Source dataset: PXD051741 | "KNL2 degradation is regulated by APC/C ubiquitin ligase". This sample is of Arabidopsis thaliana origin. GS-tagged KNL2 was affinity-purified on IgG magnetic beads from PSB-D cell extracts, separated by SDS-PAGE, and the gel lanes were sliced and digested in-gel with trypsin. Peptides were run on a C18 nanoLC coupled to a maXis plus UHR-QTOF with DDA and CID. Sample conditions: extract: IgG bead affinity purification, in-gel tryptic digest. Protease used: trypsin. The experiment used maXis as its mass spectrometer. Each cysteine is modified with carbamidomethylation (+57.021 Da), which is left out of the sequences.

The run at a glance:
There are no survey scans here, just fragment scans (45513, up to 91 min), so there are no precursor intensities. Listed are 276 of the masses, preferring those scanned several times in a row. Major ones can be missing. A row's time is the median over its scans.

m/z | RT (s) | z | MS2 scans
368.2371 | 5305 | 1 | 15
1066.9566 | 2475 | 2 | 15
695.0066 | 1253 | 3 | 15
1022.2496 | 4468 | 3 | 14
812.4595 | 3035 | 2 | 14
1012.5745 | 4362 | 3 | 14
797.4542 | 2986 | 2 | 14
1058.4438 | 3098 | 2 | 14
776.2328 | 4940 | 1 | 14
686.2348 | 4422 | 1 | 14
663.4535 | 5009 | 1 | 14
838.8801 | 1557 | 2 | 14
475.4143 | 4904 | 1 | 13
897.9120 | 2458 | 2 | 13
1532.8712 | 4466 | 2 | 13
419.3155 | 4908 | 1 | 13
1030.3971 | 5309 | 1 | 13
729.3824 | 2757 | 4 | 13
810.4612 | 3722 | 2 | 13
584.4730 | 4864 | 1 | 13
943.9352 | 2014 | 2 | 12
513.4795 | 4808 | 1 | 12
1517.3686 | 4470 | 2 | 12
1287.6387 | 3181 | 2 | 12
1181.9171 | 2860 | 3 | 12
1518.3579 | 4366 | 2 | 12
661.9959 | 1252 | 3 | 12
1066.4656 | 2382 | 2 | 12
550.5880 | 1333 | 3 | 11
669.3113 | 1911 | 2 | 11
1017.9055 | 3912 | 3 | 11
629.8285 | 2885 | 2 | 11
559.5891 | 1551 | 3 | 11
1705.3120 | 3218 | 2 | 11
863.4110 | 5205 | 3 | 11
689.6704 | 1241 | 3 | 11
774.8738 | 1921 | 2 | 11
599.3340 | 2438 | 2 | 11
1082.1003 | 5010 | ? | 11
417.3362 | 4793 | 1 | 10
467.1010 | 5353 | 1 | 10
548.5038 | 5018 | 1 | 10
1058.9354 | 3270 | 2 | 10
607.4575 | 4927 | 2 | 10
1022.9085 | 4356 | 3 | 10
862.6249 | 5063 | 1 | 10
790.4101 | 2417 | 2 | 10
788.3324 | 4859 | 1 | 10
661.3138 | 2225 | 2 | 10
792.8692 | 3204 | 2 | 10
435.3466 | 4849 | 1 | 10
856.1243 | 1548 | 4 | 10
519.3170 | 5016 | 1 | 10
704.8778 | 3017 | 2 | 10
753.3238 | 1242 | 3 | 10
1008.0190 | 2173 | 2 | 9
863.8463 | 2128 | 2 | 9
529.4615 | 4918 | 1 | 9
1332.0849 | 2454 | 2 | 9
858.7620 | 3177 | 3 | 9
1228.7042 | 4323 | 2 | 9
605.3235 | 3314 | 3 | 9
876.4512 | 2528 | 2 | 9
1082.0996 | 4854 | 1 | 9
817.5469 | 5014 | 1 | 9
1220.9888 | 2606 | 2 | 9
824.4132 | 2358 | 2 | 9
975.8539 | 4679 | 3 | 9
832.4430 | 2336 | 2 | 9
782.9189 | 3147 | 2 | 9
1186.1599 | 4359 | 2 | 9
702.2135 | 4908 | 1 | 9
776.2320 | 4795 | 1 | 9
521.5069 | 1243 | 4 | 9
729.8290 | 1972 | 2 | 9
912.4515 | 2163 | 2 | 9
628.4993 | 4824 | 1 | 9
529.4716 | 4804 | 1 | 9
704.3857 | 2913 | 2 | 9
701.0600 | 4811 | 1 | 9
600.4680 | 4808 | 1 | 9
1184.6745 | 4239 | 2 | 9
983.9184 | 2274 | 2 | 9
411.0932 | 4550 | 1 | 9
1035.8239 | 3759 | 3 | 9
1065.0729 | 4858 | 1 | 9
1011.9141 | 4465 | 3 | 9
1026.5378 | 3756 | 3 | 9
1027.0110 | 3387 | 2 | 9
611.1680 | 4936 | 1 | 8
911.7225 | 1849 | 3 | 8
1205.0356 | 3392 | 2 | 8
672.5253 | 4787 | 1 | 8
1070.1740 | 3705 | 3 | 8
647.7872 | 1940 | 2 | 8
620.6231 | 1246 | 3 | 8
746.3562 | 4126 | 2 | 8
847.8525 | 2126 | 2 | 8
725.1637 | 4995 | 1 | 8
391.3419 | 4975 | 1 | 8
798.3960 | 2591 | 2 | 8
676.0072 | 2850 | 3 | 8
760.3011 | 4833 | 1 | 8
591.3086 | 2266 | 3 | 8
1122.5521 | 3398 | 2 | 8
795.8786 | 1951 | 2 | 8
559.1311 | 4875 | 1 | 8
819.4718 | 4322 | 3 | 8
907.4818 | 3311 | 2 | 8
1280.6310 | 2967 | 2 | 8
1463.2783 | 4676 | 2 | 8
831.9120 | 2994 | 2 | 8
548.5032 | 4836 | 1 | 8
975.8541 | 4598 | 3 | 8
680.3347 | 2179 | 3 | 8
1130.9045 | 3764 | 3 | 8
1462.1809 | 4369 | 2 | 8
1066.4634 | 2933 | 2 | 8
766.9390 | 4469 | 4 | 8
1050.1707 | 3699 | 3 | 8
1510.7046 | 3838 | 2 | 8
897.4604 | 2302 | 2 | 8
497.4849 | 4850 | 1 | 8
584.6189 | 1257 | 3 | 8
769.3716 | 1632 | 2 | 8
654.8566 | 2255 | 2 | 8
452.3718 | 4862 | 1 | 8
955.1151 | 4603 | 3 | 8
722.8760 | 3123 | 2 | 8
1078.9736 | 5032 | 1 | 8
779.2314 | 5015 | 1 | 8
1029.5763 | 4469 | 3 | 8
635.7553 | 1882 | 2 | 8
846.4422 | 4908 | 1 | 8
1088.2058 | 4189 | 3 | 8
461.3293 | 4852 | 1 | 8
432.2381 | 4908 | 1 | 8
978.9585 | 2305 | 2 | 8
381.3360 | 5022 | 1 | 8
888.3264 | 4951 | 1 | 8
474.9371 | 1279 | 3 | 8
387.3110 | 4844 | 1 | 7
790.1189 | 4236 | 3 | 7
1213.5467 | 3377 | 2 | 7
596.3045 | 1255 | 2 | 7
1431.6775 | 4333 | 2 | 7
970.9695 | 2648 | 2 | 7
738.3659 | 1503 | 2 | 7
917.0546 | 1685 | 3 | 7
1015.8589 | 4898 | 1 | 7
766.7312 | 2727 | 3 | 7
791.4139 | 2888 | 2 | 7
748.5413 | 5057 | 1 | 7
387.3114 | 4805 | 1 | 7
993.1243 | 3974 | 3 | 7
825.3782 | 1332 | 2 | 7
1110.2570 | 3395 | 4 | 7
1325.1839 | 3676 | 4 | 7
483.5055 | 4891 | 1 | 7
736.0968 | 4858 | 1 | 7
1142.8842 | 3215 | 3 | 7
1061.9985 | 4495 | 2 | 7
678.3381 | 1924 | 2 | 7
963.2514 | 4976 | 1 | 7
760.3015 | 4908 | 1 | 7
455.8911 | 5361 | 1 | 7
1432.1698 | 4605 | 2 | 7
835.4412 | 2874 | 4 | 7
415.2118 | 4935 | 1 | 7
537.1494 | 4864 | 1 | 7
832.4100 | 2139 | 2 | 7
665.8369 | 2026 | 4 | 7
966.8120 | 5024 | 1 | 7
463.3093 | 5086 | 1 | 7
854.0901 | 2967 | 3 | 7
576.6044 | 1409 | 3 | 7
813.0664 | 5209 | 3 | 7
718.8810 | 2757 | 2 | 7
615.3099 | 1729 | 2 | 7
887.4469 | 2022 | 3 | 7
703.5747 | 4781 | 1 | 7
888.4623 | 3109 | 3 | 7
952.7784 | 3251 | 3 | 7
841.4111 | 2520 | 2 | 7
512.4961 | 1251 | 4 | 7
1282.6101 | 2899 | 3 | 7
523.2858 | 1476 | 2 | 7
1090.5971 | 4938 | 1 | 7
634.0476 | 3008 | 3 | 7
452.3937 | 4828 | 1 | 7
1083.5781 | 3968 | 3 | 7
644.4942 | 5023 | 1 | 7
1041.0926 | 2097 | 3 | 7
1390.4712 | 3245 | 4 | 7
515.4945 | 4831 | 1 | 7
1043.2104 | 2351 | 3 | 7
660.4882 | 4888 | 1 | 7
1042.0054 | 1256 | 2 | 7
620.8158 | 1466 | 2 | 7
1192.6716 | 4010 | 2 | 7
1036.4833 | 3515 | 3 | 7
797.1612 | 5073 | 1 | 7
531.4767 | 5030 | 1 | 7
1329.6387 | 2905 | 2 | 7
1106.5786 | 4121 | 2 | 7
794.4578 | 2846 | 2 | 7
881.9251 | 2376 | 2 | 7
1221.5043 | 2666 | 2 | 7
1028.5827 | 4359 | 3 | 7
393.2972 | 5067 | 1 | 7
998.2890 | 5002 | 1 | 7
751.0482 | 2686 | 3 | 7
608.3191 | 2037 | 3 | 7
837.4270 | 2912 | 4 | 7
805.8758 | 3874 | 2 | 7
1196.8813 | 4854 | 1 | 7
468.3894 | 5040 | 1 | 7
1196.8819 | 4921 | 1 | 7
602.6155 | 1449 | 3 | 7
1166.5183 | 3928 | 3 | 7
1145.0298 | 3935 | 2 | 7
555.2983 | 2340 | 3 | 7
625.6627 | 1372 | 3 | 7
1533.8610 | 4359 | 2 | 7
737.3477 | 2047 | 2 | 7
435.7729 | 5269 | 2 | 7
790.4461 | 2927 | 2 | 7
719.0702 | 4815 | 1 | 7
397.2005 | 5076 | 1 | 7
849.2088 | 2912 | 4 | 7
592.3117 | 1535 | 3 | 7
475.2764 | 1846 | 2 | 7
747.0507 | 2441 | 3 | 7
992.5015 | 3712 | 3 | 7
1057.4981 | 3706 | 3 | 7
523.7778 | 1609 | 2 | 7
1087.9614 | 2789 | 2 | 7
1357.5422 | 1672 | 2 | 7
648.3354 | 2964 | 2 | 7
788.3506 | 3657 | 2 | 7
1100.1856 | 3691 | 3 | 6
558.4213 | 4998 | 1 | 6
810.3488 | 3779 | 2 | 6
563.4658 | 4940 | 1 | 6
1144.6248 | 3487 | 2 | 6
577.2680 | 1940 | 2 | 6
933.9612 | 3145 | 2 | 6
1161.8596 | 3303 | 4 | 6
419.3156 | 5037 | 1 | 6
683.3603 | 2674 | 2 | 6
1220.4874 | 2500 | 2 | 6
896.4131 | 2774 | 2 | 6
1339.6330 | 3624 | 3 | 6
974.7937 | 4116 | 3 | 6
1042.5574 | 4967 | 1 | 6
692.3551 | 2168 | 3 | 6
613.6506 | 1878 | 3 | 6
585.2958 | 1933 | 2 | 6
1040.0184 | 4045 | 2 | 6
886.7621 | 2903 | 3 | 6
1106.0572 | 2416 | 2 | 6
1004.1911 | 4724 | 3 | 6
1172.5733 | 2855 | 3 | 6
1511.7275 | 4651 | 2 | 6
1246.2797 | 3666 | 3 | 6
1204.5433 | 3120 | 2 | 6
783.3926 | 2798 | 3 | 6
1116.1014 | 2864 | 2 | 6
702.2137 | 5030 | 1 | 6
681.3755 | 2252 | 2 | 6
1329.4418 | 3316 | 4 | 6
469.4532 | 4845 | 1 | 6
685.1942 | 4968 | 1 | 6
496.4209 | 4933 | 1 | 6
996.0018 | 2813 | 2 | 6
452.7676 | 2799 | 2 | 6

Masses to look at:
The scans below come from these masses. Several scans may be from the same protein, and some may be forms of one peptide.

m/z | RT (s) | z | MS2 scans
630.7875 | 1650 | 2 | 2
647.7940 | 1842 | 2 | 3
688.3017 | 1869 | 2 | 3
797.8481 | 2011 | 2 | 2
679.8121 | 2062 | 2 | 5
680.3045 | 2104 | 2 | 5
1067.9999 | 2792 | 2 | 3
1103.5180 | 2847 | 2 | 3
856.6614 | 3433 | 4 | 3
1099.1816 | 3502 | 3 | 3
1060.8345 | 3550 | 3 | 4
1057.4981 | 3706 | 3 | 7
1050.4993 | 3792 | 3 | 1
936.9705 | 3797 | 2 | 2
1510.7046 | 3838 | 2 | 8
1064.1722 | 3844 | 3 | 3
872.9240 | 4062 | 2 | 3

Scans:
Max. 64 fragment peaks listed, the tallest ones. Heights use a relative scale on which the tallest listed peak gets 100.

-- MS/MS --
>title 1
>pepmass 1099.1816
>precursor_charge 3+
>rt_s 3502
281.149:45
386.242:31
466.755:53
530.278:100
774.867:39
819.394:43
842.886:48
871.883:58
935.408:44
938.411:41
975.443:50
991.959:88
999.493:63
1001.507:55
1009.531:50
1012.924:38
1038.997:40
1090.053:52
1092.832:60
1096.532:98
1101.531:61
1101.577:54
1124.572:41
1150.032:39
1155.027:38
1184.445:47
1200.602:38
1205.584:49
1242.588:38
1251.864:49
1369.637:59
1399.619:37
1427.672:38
Leading candidate: IEDSIEQAIQWLEGNQLAEADEFEDKM[+15.9949]K [about even, 60%]
Protein: Heat shock 70 kDa protein 1 (HSP70-1, P22953), if the peptide is right
Explained peaks: y17^2 = 991.959 | b9 = 999.493 | y23^2 = 1369.637 | y20^2 = 1205.584 | y16^2 = 935.408

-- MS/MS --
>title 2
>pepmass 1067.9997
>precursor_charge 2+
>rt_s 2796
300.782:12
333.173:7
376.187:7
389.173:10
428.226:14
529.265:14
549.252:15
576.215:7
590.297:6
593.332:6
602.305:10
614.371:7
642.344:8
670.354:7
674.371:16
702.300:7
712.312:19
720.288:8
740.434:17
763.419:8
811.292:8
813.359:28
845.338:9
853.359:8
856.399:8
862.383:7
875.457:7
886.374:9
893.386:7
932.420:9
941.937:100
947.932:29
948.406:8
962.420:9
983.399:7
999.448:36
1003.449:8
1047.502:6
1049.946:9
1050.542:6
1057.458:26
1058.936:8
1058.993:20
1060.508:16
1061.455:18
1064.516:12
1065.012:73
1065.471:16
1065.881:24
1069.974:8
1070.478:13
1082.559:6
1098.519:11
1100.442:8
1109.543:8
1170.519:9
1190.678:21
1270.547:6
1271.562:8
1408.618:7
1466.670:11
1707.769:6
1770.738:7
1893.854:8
Leading candidate: IQWLEGNQLAEADEFEDK [more likely than not, 80%]
Protein: Heat shock 70 kDa protein 1 (HSP70-1, P22953), if the peptide is right
Explained peaks: precursor-H2O^2 = 1058.993 | b3 = 428.226 | y16 = 1893.854 | y7 = 853.359 | b5 = 670.354 | y12 = 1408.618 | y15 = 1707.769 | b9 = 1082.559

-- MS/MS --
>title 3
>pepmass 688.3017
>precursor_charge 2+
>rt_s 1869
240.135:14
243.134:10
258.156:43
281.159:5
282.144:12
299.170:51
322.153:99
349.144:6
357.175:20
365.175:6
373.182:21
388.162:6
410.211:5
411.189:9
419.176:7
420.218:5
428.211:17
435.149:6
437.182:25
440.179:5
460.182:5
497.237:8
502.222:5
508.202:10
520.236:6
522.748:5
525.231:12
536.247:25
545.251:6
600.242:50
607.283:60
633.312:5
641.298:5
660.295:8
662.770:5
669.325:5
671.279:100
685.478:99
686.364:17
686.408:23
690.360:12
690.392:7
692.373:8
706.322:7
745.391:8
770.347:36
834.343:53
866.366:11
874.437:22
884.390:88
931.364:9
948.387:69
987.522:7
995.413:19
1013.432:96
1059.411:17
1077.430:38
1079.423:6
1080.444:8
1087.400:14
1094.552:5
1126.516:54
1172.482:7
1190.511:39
Leading candidate: NALENYAYN[+0.9840]M[+15.9949]R [almost certain, 99%]
Protein: Heat shock 70 kDa protein 1 (HSP70-1, P22953) (or a close relative)
Explained peaks: y5 = 671.279 | y2 = 322.153 | y8-CH4SO = 1013.432 | y7-CH4SO = 884.390 | y7 = 948.387 | y5-CH4SO = 607.283 | y9-CH4SO = 1126.516 | y6 = 834.343 | b3 = 299.170 | y4 = 600.242 | y2-CH4SO = 258.156 | y9 = 1190.511 | y8 = 1077.430 | y6-CH4SO = 770.347 | y3 = 437.182 | y4-CH4SO = 536.247 | y3-CH4SO = 373.182 | int LEN = 357.175 | y8-H2O = 1059.411 | b4 = 428.211 | b3-NH3 = 282.144 | b5-NH3 = 525.231 | int LE = 243.134 | b4-NH3 = 411.189 | y7-NH3 = 931.364 | int LENY = 520.236 | b3-H2O = 281.159

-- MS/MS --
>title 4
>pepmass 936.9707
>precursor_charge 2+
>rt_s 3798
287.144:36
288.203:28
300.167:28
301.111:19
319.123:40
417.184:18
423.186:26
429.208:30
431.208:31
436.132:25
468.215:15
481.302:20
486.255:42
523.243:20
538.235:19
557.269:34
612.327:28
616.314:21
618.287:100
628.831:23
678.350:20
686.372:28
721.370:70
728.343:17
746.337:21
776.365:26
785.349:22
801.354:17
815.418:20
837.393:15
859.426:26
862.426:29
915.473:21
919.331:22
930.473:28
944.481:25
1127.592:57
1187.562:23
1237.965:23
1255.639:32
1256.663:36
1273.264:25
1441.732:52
Leading candidate: KIEDSIEQAIQWLEGN [almost certain, 99%]
Protein: Heat shock 70 kDa protein 1 (HSP70-1, P22953)
Explained peaks: y5 = 618.287 | b12^2 = 721.370 | b10 = 1127.592 | b12 = 1441.732 | b4 = 486.255 | y3 = 319.123 | int QWLE = 557.269 | b11 = 1255.639 | b15-NH3^2 = 862.426 | b6 = 686.372 | y8 = 930.473 | y7 = 859.426 | y10 = 1187.562 | y6 = 746.337 | b7 = 815.418 | y3-H2O = 301.111 | y6-H2O = 728.343

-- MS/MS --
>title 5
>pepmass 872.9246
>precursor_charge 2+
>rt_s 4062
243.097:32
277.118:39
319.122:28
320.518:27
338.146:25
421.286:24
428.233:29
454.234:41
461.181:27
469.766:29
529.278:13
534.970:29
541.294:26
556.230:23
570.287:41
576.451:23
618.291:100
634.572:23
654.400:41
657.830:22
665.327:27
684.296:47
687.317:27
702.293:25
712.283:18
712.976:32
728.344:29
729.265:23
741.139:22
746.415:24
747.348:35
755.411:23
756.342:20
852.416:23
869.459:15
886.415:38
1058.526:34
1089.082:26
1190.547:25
Relative to scan 4, the neutral mass is about 128.09 Da lighter. Shared peaks include scan 4's y3 and y5. Moved by the same mass: that scan's b7 to 687.317 (b6 here).
Leading candidate: IEDSIEQAIQWLEGN [more likely than not, 70%]
Protein: Heat shock 70 kDa protein 1 (HSP70-1, P22953), if the peptide is right
Explained peaks: y5 = 618.291 | b8 = 886.415 | y9 = 1058.526 | y6-H2O = 728.344 | y3 = 319.122 | b6 = 687.317

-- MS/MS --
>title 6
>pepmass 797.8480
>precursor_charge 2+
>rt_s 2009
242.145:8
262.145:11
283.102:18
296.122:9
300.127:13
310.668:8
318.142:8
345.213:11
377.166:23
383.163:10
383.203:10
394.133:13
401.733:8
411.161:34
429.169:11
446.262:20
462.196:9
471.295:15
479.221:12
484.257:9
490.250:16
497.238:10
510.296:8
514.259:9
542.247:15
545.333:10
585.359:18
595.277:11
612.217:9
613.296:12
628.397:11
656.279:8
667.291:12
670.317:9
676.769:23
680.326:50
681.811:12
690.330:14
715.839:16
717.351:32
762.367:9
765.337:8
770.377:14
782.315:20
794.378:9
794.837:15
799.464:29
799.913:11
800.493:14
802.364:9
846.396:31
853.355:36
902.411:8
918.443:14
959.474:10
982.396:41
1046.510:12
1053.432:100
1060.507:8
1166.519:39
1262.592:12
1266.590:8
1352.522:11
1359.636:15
Leading candidate: EGNQLAEADEFEDK [almost certain, 99%]
Protein: Heat shock 70 kDa protein 1 (HSP70-1, P22953)
Explained peaks: y9 = 1053.432 | y8 = 982.396 | y10 = 1166.519 | y7 = 853.355 | b4-H2O = 411.161 | y6 = 782.315 | b3-H2O = 283.102 | b5 = 542.247 | int GNQ = 300.127 | b6 = 613.296 | y5 = 667.291 | b4 = 429.169 | b6-H2O = 595.277 | a5 = 514.259

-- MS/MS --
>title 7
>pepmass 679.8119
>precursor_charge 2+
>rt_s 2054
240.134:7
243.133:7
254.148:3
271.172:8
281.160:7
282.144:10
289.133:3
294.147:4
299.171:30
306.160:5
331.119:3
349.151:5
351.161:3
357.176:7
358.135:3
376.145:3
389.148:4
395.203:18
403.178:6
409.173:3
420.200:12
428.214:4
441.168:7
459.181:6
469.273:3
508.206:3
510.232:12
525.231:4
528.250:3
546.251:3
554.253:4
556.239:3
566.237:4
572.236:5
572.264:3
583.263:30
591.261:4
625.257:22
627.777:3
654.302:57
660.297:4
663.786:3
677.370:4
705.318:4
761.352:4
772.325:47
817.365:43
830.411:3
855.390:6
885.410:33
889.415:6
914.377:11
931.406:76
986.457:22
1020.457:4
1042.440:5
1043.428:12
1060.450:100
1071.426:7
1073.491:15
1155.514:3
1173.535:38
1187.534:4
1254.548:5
Compared with scan 3, this peptide measures about 16.98 Da lighter. Recurring here: that scan's b3 and b4. Shifted by that mass: scan 3's y3 to 420.200, y4 to 583.263, y5 to 654.302, y6 to 817.365, y7 to 931.406.
Leading candidate: NALENYAYNMR [almost certain, 99%]
Protein: Heat shock 70 kDa protein 1 (HSP70-1, P22953) (or a close relative)
Explained peaks: y8 = 1060.450 | y7 = 931.406 | y5 = 654.302 | y6 = 817.365 | y9 = 1173.535 | y4 = 583.263 | b3 = 299.171 | y3 = 420.200 | y8-NH3 = 1043.428 | y7-NH3 = 914.377 | b3-NH3 = 282.144 | a3 = 271.172 | int LEN = 357.176 | int LE = 243.133 | b3-H2O = 281.160 | y3-NH3 = 403.178 | y2 = 306.160 | y8-H2O = 1042.440 | int NYA = 349.151 | y4-NH3 = 566.237 | b4 = 428.214 | b6 = 705.318 | b5-NH3 = 525.231 | y9-H2O = 1155.514 | y2-NH3 = 289.133

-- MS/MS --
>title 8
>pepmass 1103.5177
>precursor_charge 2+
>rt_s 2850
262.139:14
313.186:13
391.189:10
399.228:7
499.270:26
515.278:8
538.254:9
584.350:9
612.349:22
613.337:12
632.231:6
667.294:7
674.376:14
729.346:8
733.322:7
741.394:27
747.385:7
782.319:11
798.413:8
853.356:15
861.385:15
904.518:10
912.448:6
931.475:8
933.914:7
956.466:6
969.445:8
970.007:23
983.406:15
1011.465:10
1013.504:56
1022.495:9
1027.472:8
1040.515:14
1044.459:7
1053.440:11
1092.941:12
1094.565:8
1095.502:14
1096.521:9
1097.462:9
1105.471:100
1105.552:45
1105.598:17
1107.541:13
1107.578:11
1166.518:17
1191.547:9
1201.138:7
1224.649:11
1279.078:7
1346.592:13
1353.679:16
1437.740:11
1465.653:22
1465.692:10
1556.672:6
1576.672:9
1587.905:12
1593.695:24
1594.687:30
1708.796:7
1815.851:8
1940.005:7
Against scan 6, the neutral mass is about 611.34 Da heavier. The peaks in common include that scan's y5, y6, y7, y9 and y10. Moved by the same mass: scan 6's b4 to 1040.515 (b9 here), b6 to 1224.649 (b11 here).
Leading candidate: AIQWLEGNQLAEADEFEDK [almost certain, 99%]
Protein: Heat shock 70 kDa protein 1 (HSP70-1, P22953)
Explained peaks: y14 = 1594.687 | b6 = 741.394 | b4 = 499.270 | y13 = 1465.653 | b5 = 612.349 | y10 = 1166.518 | b12 = 1353.679 | y7 = 853.356 | y2 = 262.139 | b9 = 1040.515 | b3 = 313.186 | y6 = 782.319 | y9 = 1053.440 | b11 = 1224.649 | y17^2 = 1011.465 | b9-H2O = 1022.495 | y14-H2O = 1576.672 | y4 = 538.254 | b7 = 798.413 | b16 = 1815.851 | y13^2 = 733.322 | y5 = 667.294 | b8 = 912.448

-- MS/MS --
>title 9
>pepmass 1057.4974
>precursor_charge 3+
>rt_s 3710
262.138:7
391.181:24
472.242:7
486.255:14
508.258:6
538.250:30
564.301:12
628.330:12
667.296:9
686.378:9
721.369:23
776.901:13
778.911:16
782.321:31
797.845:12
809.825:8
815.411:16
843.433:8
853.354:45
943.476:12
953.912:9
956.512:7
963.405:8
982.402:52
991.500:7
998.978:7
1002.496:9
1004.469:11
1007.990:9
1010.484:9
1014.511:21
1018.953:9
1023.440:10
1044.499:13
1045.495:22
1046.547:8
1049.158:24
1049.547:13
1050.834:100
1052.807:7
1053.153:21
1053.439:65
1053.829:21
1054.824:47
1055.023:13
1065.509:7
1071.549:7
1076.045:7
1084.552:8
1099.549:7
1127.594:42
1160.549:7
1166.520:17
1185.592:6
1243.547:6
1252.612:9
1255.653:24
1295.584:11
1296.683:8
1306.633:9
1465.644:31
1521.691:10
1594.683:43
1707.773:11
Leading candidate: unidentified

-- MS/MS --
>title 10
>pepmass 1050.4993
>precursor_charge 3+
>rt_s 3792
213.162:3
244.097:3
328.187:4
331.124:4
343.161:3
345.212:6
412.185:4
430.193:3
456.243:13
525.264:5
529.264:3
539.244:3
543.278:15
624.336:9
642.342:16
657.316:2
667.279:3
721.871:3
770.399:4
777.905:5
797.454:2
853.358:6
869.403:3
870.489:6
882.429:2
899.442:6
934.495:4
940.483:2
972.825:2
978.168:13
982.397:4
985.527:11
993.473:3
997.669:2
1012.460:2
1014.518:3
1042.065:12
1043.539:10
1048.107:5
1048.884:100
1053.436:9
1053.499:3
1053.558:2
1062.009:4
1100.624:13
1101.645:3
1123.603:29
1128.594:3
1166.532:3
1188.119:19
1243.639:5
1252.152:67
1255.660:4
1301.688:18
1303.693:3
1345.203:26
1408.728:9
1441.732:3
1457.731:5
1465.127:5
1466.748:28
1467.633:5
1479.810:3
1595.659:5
Compared with scan 8, the neutral mass is about 943.46 Da heavier. Shared peaks include scan 8's y7, y9 and y10.
Leading candidate: KIEDSIEQAIQWLEGN[+0.9840]QLAEADEFEDK [more likely than not, 70%]; KIEDSIEQAIQWLEGNQ[+0.9840]LAEADEFEDK [less likely, 10%]
Same sequence; the site is what is uncertain.
Protein: Heat shock 70 kDa protein 1 (HSP70-1, P22953)
Explained peaks, assuming the first: y9 = 1053.436 | y7 = 853.358 | b13^2 = 777.905 | y14 = 1595.659 | b11 = 1255.660 | y8 = 982.397 | b9 = 1014.518 | b12 = 1441.732 | y10 = 1166.532

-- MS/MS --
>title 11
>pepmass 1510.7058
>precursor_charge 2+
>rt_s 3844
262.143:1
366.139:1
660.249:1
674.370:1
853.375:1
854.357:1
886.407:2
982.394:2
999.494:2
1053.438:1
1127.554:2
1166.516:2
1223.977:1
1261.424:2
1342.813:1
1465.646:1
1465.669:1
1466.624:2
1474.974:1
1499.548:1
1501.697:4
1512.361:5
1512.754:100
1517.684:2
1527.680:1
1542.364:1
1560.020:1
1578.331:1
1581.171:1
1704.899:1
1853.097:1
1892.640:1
Relative to scan 8, this peptide measures about 814.38 Da heavier. The peaks in common include that scan's y2, y9, y10 and y13. Moved by the same mass: that scan's b3 to 1127.554 (b10 here).
Leading candidate: IEDSIEQAIQWLEGNQLAEADEFEDK [highly likely, 90%]
Protein: Heat shock 70 kDa protein 1 (HSP70-1, P22953)
Explained peaks: precursor-H2O^2 = 1501.697 | b9 = 999.494 | b8 = 886.407 | y8 = 982.394 | b10 = 1127.554 | y10 = 1166.516 | y13 = 1465.646 | y9 = 1053.438 | y2 = 262.143

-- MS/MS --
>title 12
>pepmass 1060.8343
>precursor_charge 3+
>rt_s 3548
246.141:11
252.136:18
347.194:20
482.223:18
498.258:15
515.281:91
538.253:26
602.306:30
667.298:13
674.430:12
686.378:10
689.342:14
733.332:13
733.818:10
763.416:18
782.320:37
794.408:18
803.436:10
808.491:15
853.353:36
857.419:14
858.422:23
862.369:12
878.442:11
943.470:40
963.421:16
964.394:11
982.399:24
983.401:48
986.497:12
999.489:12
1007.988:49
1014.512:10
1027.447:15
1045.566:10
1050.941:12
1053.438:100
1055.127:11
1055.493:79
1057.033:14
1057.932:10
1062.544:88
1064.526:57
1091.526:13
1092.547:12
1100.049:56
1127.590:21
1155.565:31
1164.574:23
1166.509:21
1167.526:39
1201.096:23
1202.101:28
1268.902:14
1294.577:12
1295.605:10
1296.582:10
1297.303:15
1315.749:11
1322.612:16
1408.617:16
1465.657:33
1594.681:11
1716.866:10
Compared with scan 11, the neutral mass is about 160.08 Da heavier. Recurring here: scan 11's y8, y9, y10 and y13.
Leading candidate: KIEDSIEQAIQW[+31.9898]LEGNQLAEADEFEDK [highly likely, 85%]
Protein: Heat shock 70 kDa protein 1 (HSP70-1, P22953)
Explained peaks: y9 = 1053.438 | b18^2 = 1064.526 | b19^2 = 1100.049 | b17^2 = 1007.988 | b8 = 943.470 | y6 = 782.320 | y7 = 853.353 | y13 = 1465.657 | b20-H2O^2 = 1155.565 | y4 = 538.253 | y8 = 982.399 | b14^2 = 858.422 | b20^2 = 1164.574 | b10 = 1127.590 | y10 = 1166.509 | y12 = 1408.617 | y16^2 = 963.421 | y17^2 = 1027.447 | y13^2 = 733.332 | b19-NH3^2 = 1091.526 | y5 = 667.298 | y11 = 1294.577 | b17-NH3^2 = 999.489 | y14 = 1594.681 | y8-H2O = 964.394 | b6 = 686.378 | b9 = 1014.512 | y22-H2O^2 = 1295.605

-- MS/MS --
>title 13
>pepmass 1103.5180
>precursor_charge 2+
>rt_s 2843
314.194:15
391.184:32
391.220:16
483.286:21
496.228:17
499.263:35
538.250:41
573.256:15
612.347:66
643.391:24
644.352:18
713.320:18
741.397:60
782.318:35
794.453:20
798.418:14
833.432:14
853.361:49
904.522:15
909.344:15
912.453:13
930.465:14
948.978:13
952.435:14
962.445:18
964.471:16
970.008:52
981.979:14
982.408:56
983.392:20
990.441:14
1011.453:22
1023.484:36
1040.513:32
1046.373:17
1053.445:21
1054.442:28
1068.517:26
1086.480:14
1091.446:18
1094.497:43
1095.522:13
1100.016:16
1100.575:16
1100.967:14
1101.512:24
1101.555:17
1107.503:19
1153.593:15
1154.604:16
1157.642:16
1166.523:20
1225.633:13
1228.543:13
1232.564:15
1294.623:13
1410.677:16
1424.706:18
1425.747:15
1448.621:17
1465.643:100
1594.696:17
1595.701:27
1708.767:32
Same precursor as scan 8 and at about the same time. Shared peaks include that scan's y4, y6, y7, y9, y10, y13, y14 and y17^2.
Leading candidate: AIQWLEGNQLAEADEFEDK [almost certain, 99%]
Protein: Heat shock 70 kDa protein 1 (HSP70-1, P22953)
Explained peaks: y13 = 1465.643 | b5 = 612.347 | b6 = 741.397 | y8 = 982.408 | y7 = 853.361 | precursor-H2O^2 = 1094.497 | y4 = 538.250 | b9-NH3 = 1023.484 | b4 = 499.263 | y6 = 782.318 | y3 = 391.184 | b9 = 1040.513 | y14 iso1 = 1595.701 | y17^2 = 1011.453 | y9 = 1053.445 | y10 = 1166.523 | b13 = 1424.706 | y13-NH3 = 1448.621 | y14 = 1594.696 | b10 iso1 = 1154.604 | b10 = 1153.593 | b7 = 798.418 | b8 = 912.453

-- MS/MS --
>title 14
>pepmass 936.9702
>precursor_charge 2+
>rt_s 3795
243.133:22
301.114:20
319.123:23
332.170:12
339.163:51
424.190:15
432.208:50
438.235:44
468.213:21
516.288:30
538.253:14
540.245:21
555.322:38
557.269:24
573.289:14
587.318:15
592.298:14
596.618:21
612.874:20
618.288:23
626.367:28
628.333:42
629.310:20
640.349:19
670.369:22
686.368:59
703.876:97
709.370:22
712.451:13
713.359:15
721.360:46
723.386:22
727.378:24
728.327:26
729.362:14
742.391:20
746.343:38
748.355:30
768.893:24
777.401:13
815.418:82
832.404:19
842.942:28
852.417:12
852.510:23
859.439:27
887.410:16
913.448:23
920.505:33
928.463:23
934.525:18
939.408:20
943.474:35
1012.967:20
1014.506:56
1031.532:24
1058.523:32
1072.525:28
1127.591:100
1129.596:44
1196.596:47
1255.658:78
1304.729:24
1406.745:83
The same precursor as scan 4 and at about the same time. The peaks in common include scan 4's b7, b10, b11, b12^2, y3, y5, y6 and y7.
Leading candidate: KIEDSIEQAIQWLEGN [almost certain, 99%]
Protein: Heat shock 70 kDa protein 1 (HSP70-1, P22953)
Explained peaks: b10 = 1127.591 | b7 = 815.418 | b11 = 1255.658 | b6 = 686.368 | b9 = 1014.506 | y4 = 432.208 | b12^2 = 721.360 | b11^2 = 628.333 | y6 = 746.343 | b8 = 943.474 | y9 = 1058.523 | y7 = 859.439 | y6-H2O = 728.327 | b13-H2O^2 = 768.893 | int QWLE = 557.269 | y3 = 319.123 | precursor-NH3^2 = 928.463 | y8-NH3 = 913.448 | y5 = 618.288 | int IE = 243.133 | y3-H2O = 301.114 | b5 = 573.289

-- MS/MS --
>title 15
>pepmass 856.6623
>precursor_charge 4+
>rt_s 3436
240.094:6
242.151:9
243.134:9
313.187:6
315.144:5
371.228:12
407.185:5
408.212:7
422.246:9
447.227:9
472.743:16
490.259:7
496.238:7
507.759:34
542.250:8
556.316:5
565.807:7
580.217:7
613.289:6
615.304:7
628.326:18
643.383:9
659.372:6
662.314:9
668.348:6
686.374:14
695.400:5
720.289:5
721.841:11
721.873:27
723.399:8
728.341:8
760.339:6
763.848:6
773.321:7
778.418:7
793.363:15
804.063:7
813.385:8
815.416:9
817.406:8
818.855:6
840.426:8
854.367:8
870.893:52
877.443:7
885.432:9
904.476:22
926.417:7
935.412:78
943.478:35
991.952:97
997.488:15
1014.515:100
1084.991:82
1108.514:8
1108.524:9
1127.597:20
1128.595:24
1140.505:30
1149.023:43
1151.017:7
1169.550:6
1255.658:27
Against scan 4, the neutral mass is about 1550.69 Da heavier. Shared peaks include that scan's b6, b7, b10 and b11.
Leading candidate: KIEDSIEQAIQWLEGNQLAEADEFEDKM[+15.9949]K [highly likely, 90%]
Protein: Heat shock 70 kDa protein 1 (HSP70-1, P22953)
Explained peaks: b9 = 1014.515 | y17^2 = 991.952 | y18^2 = 1084.991 | y16^2 = 935.412 | y15^2 = 870.893 | y19^2 = 1149.023 | b8 = 943.478 | b9^2 = 507.759 | y19-NH3^2 = 1140.505 | b11 = 1255.658 | b10 iso1 = 1128.595 | b10 = 1127.597 | b11^2 = 628.326 | b9-NH3 = 997.488 | b6 = 686.374 | b3 = 371.228 | int IQ = 242.151 | y3 = 422.246 | b7 = 815.416 | int IE = 243.134 | y6 = 813.385 | b7^2 = 408.212 | y16-H2O^2 = 926.417 | int QAI = 313.187 | int QW = 315.144

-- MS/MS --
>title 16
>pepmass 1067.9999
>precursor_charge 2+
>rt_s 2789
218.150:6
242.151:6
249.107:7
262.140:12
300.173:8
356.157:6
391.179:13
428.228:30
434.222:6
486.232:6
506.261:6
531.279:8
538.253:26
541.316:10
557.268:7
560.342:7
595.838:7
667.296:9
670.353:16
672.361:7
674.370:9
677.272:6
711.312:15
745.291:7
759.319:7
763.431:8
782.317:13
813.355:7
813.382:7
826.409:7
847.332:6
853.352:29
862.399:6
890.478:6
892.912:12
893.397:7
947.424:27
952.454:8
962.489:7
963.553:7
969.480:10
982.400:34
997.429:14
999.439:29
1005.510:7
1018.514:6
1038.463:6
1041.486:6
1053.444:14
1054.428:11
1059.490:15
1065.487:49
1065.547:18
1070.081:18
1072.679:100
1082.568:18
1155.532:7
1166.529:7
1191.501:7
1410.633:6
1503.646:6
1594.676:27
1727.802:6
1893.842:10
Compared with scan 8, the neutral mass is about 71.04 Da lighter. Recurring here: that scan's y2, y4, y5, y6, y7, y9, y10 and y14. Shifted by that mass: scan 8's b3 to 242.151 (b2 here), b4 to 428.228 (b3 here), b5 to 541.316 (b4 here), b6 to 670.353 (b5 here), b9 to 969.480 (b8 here).
Leading candidate: IQWLEGNQLAEADEFEDK [almost certain, 99%]
Protein: Heat shock 70 kDa protein 1 (HSP70-1, P22953)
Explained peaks: y8 = 982.400 | b3 = 428.228 | y7 = 853.352 | y14 = 1594.676 | y16^2 = 947.424 | y4 = 538.253 | b9 = 1082.568 | b9-NH3 = 1065.547 | b5 = 670.353 | precursor-NH3^2 = 1059.490 | y9 = 1053.444 | y3 = 391.179 | y6 = 782.317 | y2 = 262.140 | y16 = 1893.842 | b8 = 969.480 | b4 = 541.316 | y5 = 667.296 | b8-NH3 = 952.454 | int WL = 300.173 | y10 = 1166.529 | b2 = 242.151 | int WLEG = 486.232 | b15-NH3 = 1727.802

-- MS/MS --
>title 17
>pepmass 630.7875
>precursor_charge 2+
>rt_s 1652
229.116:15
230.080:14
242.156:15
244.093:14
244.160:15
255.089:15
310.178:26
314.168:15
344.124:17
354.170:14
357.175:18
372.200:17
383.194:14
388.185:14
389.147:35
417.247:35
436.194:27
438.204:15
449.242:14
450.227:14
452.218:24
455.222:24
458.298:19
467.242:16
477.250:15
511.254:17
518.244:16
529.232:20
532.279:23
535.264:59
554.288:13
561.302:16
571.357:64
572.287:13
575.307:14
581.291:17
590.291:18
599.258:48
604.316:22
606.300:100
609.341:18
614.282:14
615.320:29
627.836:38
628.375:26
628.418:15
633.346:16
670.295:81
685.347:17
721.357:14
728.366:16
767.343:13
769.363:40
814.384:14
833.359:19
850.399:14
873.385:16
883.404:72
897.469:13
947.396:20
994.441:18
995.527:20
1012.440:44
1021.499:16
Leading candidate: ALENYAYNM[+15.9949]R [highly likely, 85%]
Protein: Heat shock 70 kDa protein 1 (HSP70-1, P22953) (or a close relative)
Explained peaks: y5-CH4SO = 606.300 | y5 = 670.295 | y7-CH4SO = 883.404 | y4 = 599.258 | y8-CH4SO = 1012.440 | y6-CH4SO = 769.363 | y3 = 436.194 | y7 = 947.396 | y6 = 833.359 | y3-CH4SO = 372.200 | b3 = 314.168

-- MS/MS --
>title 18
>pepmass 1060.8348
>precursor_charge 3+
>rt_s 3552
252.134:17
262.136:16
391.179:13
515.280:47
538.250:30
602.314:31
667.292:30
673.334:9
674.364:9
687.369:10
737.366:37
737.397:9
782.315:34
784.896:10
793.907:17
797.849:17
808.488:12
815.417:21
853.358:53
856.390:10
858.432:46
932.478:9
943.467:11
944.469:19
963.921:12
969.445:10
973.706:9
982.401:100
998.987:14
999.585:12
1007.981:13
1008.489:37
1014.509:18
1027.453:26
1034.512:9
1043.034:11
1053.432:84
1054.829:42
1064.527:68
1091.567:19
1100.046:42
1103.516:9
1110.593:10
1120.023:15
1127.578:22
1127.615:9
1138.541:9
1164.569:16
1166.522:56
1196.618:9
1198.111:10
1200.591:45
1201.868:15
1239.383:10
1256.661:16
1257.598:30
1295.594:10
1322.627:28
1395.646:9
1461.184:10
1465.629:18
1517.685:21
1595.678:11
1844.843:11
Same precursor as scan 12 and at about the same time. Shared peaks include that scan's y5, y6, y7, y8, y9, y10, y13 and y17^2.
Leading candidate: KIEDSIEQAIQW[+31.9898]LEGNQLAEADEFEDK [highly likely, 85%]
Protein: Heat shock 70 kDa protein 1 (HSP70-1, P22953)
Explained peaks: y8 = 982.401 | y9 = 1053.432 | b18^2 = 1064.527 | y10 = 1166.522 | y7 = 853.358 | b14^2 = 858.432 | b19^2 = 1100.046 | precursor-H2O^3 = 1054.829 | b12^2 = 737.366 | y6 = 782.315 | y4 = 538.250 | b22^2 = 1257.598 | y5 = 667.292 | y17^2 = 1027.453 | b10 = 1127.578 | b7 = 815.417 | b26^2 = 1517.685 | b9 = 1014.509 | y13 = 1465.629 | y14^2 = 797.849 | b13^2 = 793.907 | b20^2 = 1164.569 | y2 = 262.136 | b17-H2O^2 = 998.987 | b17^2 = 1007.981 | y3 = 391.179 | b8 = 943.467 | b13-H2O^2 = 784.896 | y22-H2O^2 = 1295.594 | b24^2 = 1395.646

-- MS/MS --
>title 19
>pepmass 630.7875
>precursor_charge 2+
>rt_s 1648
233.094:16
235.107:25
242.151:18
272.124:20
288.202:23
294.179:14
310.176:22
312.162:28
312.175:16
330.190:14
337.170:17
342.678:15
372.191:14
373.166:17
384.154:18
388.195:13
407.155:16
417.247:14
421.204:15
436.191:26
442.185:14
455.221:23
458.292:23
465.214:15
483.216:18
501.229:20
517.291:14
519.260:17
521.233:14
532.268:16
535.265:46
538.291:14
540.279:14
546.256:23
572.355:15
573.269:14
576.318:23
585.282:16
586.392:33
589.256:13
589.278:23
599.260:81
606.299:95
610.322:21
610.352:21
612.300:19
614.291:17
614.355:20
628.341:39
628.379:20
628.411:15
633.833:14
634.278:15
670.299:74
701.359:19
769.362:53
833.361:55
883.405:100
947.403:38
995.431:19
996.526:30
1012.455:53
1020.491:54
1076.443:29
The same precursor as scan 17 and at about the same time. Recurring here: that scan's y4, y5, y6 and y7.
Leading candidate: ALENYAYNM[+15.9949]R [almost certain, 99%]
Protein: Heat shock 70 kDa protein 1 (HSP70-1, P22953) (or a close relative)
Explained peaks: y7-CH4SO = 883.405 | y5-CH4SO = 606.299 | y4 = 599.260 | y5 = 670.299 | y6 = 833.361 | y6-CH4SO = 769.362 | y4-CH4SO = 535.265 | y7 = 947.403 | y8 = 1076.443 | b5-H2O = 573.269

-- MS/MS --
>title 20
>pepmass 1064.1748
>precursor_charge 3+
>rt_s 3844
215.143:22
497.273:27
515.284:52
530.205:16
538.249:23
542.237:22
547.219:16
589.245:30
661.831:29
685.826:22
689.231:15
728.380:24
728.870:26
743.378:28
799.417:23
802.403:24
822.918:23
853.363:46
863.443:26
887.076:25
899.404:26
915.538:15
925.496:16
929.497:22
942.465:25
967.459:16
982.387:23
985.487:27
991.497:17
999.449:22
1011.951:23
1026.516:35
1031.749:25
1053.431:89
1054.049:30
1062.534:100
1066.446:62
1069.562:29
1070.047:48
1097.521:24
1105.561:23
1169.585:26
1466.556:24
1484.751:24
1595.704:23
Leading candidate: [+42.0106]-KIEDSIEQAIQWLEGNQLAEADEFEDK [less likely, 30%]
Protein: Heat shock 70 kDa protein 1 (HSP70-1, P22953), if the peptide is right
Explained peaks: y9 = 1053.431 | y7 = 853.363 | b18^2 = 1069.562 | b8 = 985.487 | b14^2 = 863.443 | b10 = 1169.585 | b6 = 728.380 | y4 = 538.249 | y8 = 982.387 | b8-H2O = 967.459

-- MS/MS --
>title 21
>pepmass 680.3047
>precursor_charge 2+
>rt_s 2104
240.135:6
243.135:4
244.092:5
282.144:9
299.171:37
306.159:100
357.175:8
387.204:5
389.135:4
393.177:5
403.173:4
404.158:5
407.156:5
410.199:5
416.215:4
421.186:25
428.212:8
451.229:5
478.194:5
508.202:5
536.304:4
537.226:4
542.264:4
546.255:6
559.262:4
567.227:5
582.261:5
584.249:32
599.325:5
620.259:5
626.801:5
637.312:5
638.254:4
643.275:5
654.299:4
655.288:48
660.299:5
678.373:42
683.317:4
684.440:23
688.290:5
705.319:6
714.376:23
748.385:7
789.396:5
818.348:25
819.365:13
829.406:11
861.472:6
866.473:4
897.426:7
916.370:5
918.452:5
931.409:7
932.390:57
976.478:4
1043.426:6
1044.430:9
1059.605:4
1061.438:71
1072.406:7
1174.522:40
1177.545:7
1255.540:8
Relative to scan 7, the neutral mass is about 0.99 Da heavier. Recurring here: scan 7's b3, b4, b6 and y2. Moved by the same mass: that scan's y3 to 421.186, y4 to 584.249, y5 to 655.288, y6 to 818.348, y7 to 932.390.
Leading candidate: NALENYAYN[+0.9840]MR [almost certain, 99%]
Protein: Heat shock 70 kDa protein 1 (HSP70-1, P22953) (or a close relative)
Explained peaks: y2 = 306.159 | y8 = 1061.438 | y7 = 932.390 | y5 = 655.288 | y9 = 1174.522 | b3 = 299.171 | y4 = 584.249 | y3 = 421.186 | y6 = 818.348 | b3-NH3 = 282.144 | int LEN = 357.175 | b4 = 428.212 | b6 = 705.319 | y8-H2O = 1043.426 | int EN = 244.092 | int ENY = 407.156 | y4-NH3 = 567.227 | b4-H2O = 410.199 | b6-NH3 = 688.290 | y3-NH3 = 404.158 | int ENYA = 478.194 | y3-H2O = 403.173 | b5 = 542.264 | int LE = 243.135 | y5-NH3 = 638.254

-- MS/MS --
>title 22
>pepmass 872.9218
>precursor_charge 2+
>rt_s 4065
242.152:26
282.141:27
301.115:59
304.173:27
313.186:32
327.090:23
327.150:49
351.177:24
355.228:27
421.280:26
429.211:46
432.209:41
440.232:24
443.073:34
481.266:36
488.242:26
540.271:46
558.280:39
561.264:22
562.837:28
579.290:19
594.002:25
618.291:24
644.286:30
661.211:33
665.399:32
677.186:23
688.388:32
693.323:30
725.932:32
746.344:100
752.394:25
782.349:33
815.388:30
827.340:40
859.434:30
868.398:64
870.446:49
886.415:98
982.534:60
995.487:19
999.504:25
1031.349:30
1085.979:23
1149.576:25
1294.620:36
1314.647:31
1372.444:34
Against scan 14, this peptide measures about 128.10 Da lighter. Shared peaks include scan 14's y4, y5, y6 and y7. Shifted by that mass: that scan's b6 to 558.280 (b5 here), b8 to 815.388 (b7 here), b9 to 886.415 (b8 here), b10 to 999.504 (b9 here).
Leading candidate: IEDSIEQAIQWLEGN [highly likely, 90%]
Protein: Heat shock 70 kDa protein 1 (HSP70-1, P22953)
Explained peaks: y6 = 746.344 | b8 = 886.415 | b8-H2O = 868.398 | y3-H2O = 301.115 | int WLE = 429.211 | b5-H2O = 540.271 | y4 = 432.209 | b5 = 558.280 | int QAI = 313.186 | b7 = 815.388 | y7 = 859.434 | b9 = 999.504 | y5 = 618.291

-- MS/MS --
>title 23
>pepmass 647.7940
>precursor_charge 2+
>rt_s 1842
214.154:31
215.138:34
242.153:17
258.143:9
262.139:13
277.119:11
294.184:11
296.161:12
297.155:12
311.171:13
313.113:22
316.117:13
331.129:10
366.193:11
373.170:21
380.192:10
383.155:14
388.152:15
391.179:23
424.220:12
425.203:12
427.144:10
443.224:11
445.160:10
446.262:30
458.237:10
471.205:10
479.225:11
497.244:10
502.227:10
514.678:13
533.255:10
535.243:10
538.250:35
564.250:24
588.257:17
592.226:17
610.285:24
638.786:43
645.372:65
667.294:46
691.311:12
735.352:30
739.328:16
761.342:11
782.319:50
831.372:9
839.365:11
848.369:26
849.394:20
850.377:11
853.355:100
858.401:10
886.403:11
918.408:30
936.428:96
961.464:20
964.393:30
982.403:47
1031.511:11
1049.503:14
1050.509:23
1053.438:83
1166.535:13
Against scan 6, the neutral mass is about 300.11 Da lighter. Shared peaks include that scan's y5, y6, y7, y8, y9 and y10.
Leading candidate: QLAEADEFEDK [almost certain, 99%]
Protein: Heat shock 70 kDa protein 1 (HSP70-1, P22953) (or a close relative)
Explained peaks: y7 = 853.355 | y9 = 1053.438 | y6 = 782.319 | y8 = 982.403 | y5 = 667.294 | precursor-H2O^2 = 638.786 | y4 = 538.250 | a2 = 214.154 | y8-H2O = 964.393 | b6-H2O = 610.285 | y3 = 391.179 | y3-H2O = 373.170 | b2 = 242.153 | b7-H2O = 739.328 | y6-NH3^2 = 383.155 | y10 = 1166.535 | int EAD = 316.117 | y2 = 262.139 | b3-NH3 = 296.161 | b4-NH3 = 425.203 | b4-H2O = 424.220 | int EF = 277.119 | b8-H2O = 886.403 | int EADE = 445.160

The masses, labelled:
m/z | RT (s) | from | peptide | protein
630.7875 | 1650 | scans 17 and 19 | ALENYAYNM[+15.9949]R | HSP70-1 (or a close relative)
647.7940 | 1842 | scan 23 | QLAEADEFEDK | HSP70-1 (or a close relative)
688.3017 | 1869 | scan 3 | NALENYAYN[+0.9840]M[+15.9949]R | HSP70-1 (or a close relative)
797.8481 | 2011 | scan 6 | EGNQLAEADEFEDK | HSP70-1
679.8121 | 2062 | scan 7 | NALENYAYNMR | HSP70-1 (or a close relative)
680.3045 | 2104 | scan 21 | NALENYAYN[+0.9840]MR | HSP70-1 (or a close relative)
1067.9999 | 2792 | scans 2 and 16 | IQWLEGNQLAEADEFEDK | HSP70-1
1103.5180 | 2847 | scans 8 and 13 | AIQWLEGNQLAEADEFEDK | HSP70-1
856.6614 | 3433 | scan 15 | KIEDSIEQAIQWLEGNQLAEADEFEDKM[+15.9949]K | HSP70-1
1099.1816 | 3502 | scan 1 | IEDSIEQAIQWLEGNQLAEADEFEDKM[+15.9949]K (uncertain) | HSP70-1, if the peptide is right
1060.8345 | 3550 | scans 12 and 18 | KIEDSIEQAIQW[+31.9898]LEGNQLAEADEFEDK | HSP70-1
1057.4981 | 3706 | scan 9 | unknown | -
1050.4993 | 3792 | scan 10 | KIEDSIEQAIQWLEGN[+0.9840]QLAEADEFEDK (site uncertain) | HSP70-1
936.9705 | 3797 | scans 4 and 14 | KIEDSIEQAIQWLEGN | HSP70-1
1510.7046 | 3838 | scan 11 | IEDSIEQAIQWLEGNQLAEADEFEDK | HSP70-1
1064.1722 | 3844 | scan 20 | [+42.0106]-KIEDSIEQAIQWLEGNQLAEADEFEDK (only a guess) | HSP70-1, if the peptide is right
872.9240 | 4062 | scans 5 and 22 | IEDSIEQAIQWLEGN | HSP70-1

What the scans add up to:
- Scans 3, 4, 6, 7, 8, 10, 11, 12, 13, 14, 15, 16, 17, 18, 19, 21, 22 and 23: 11 peptides of Heat shock 70 kDa protein 1 (HSP70-1, P22953). These scans cover residues 546-556 and 575-603 of its 651 residues. 3 of the peptides could also come from a close relative. Scans 1, 2, 5 and 20 may belong here too.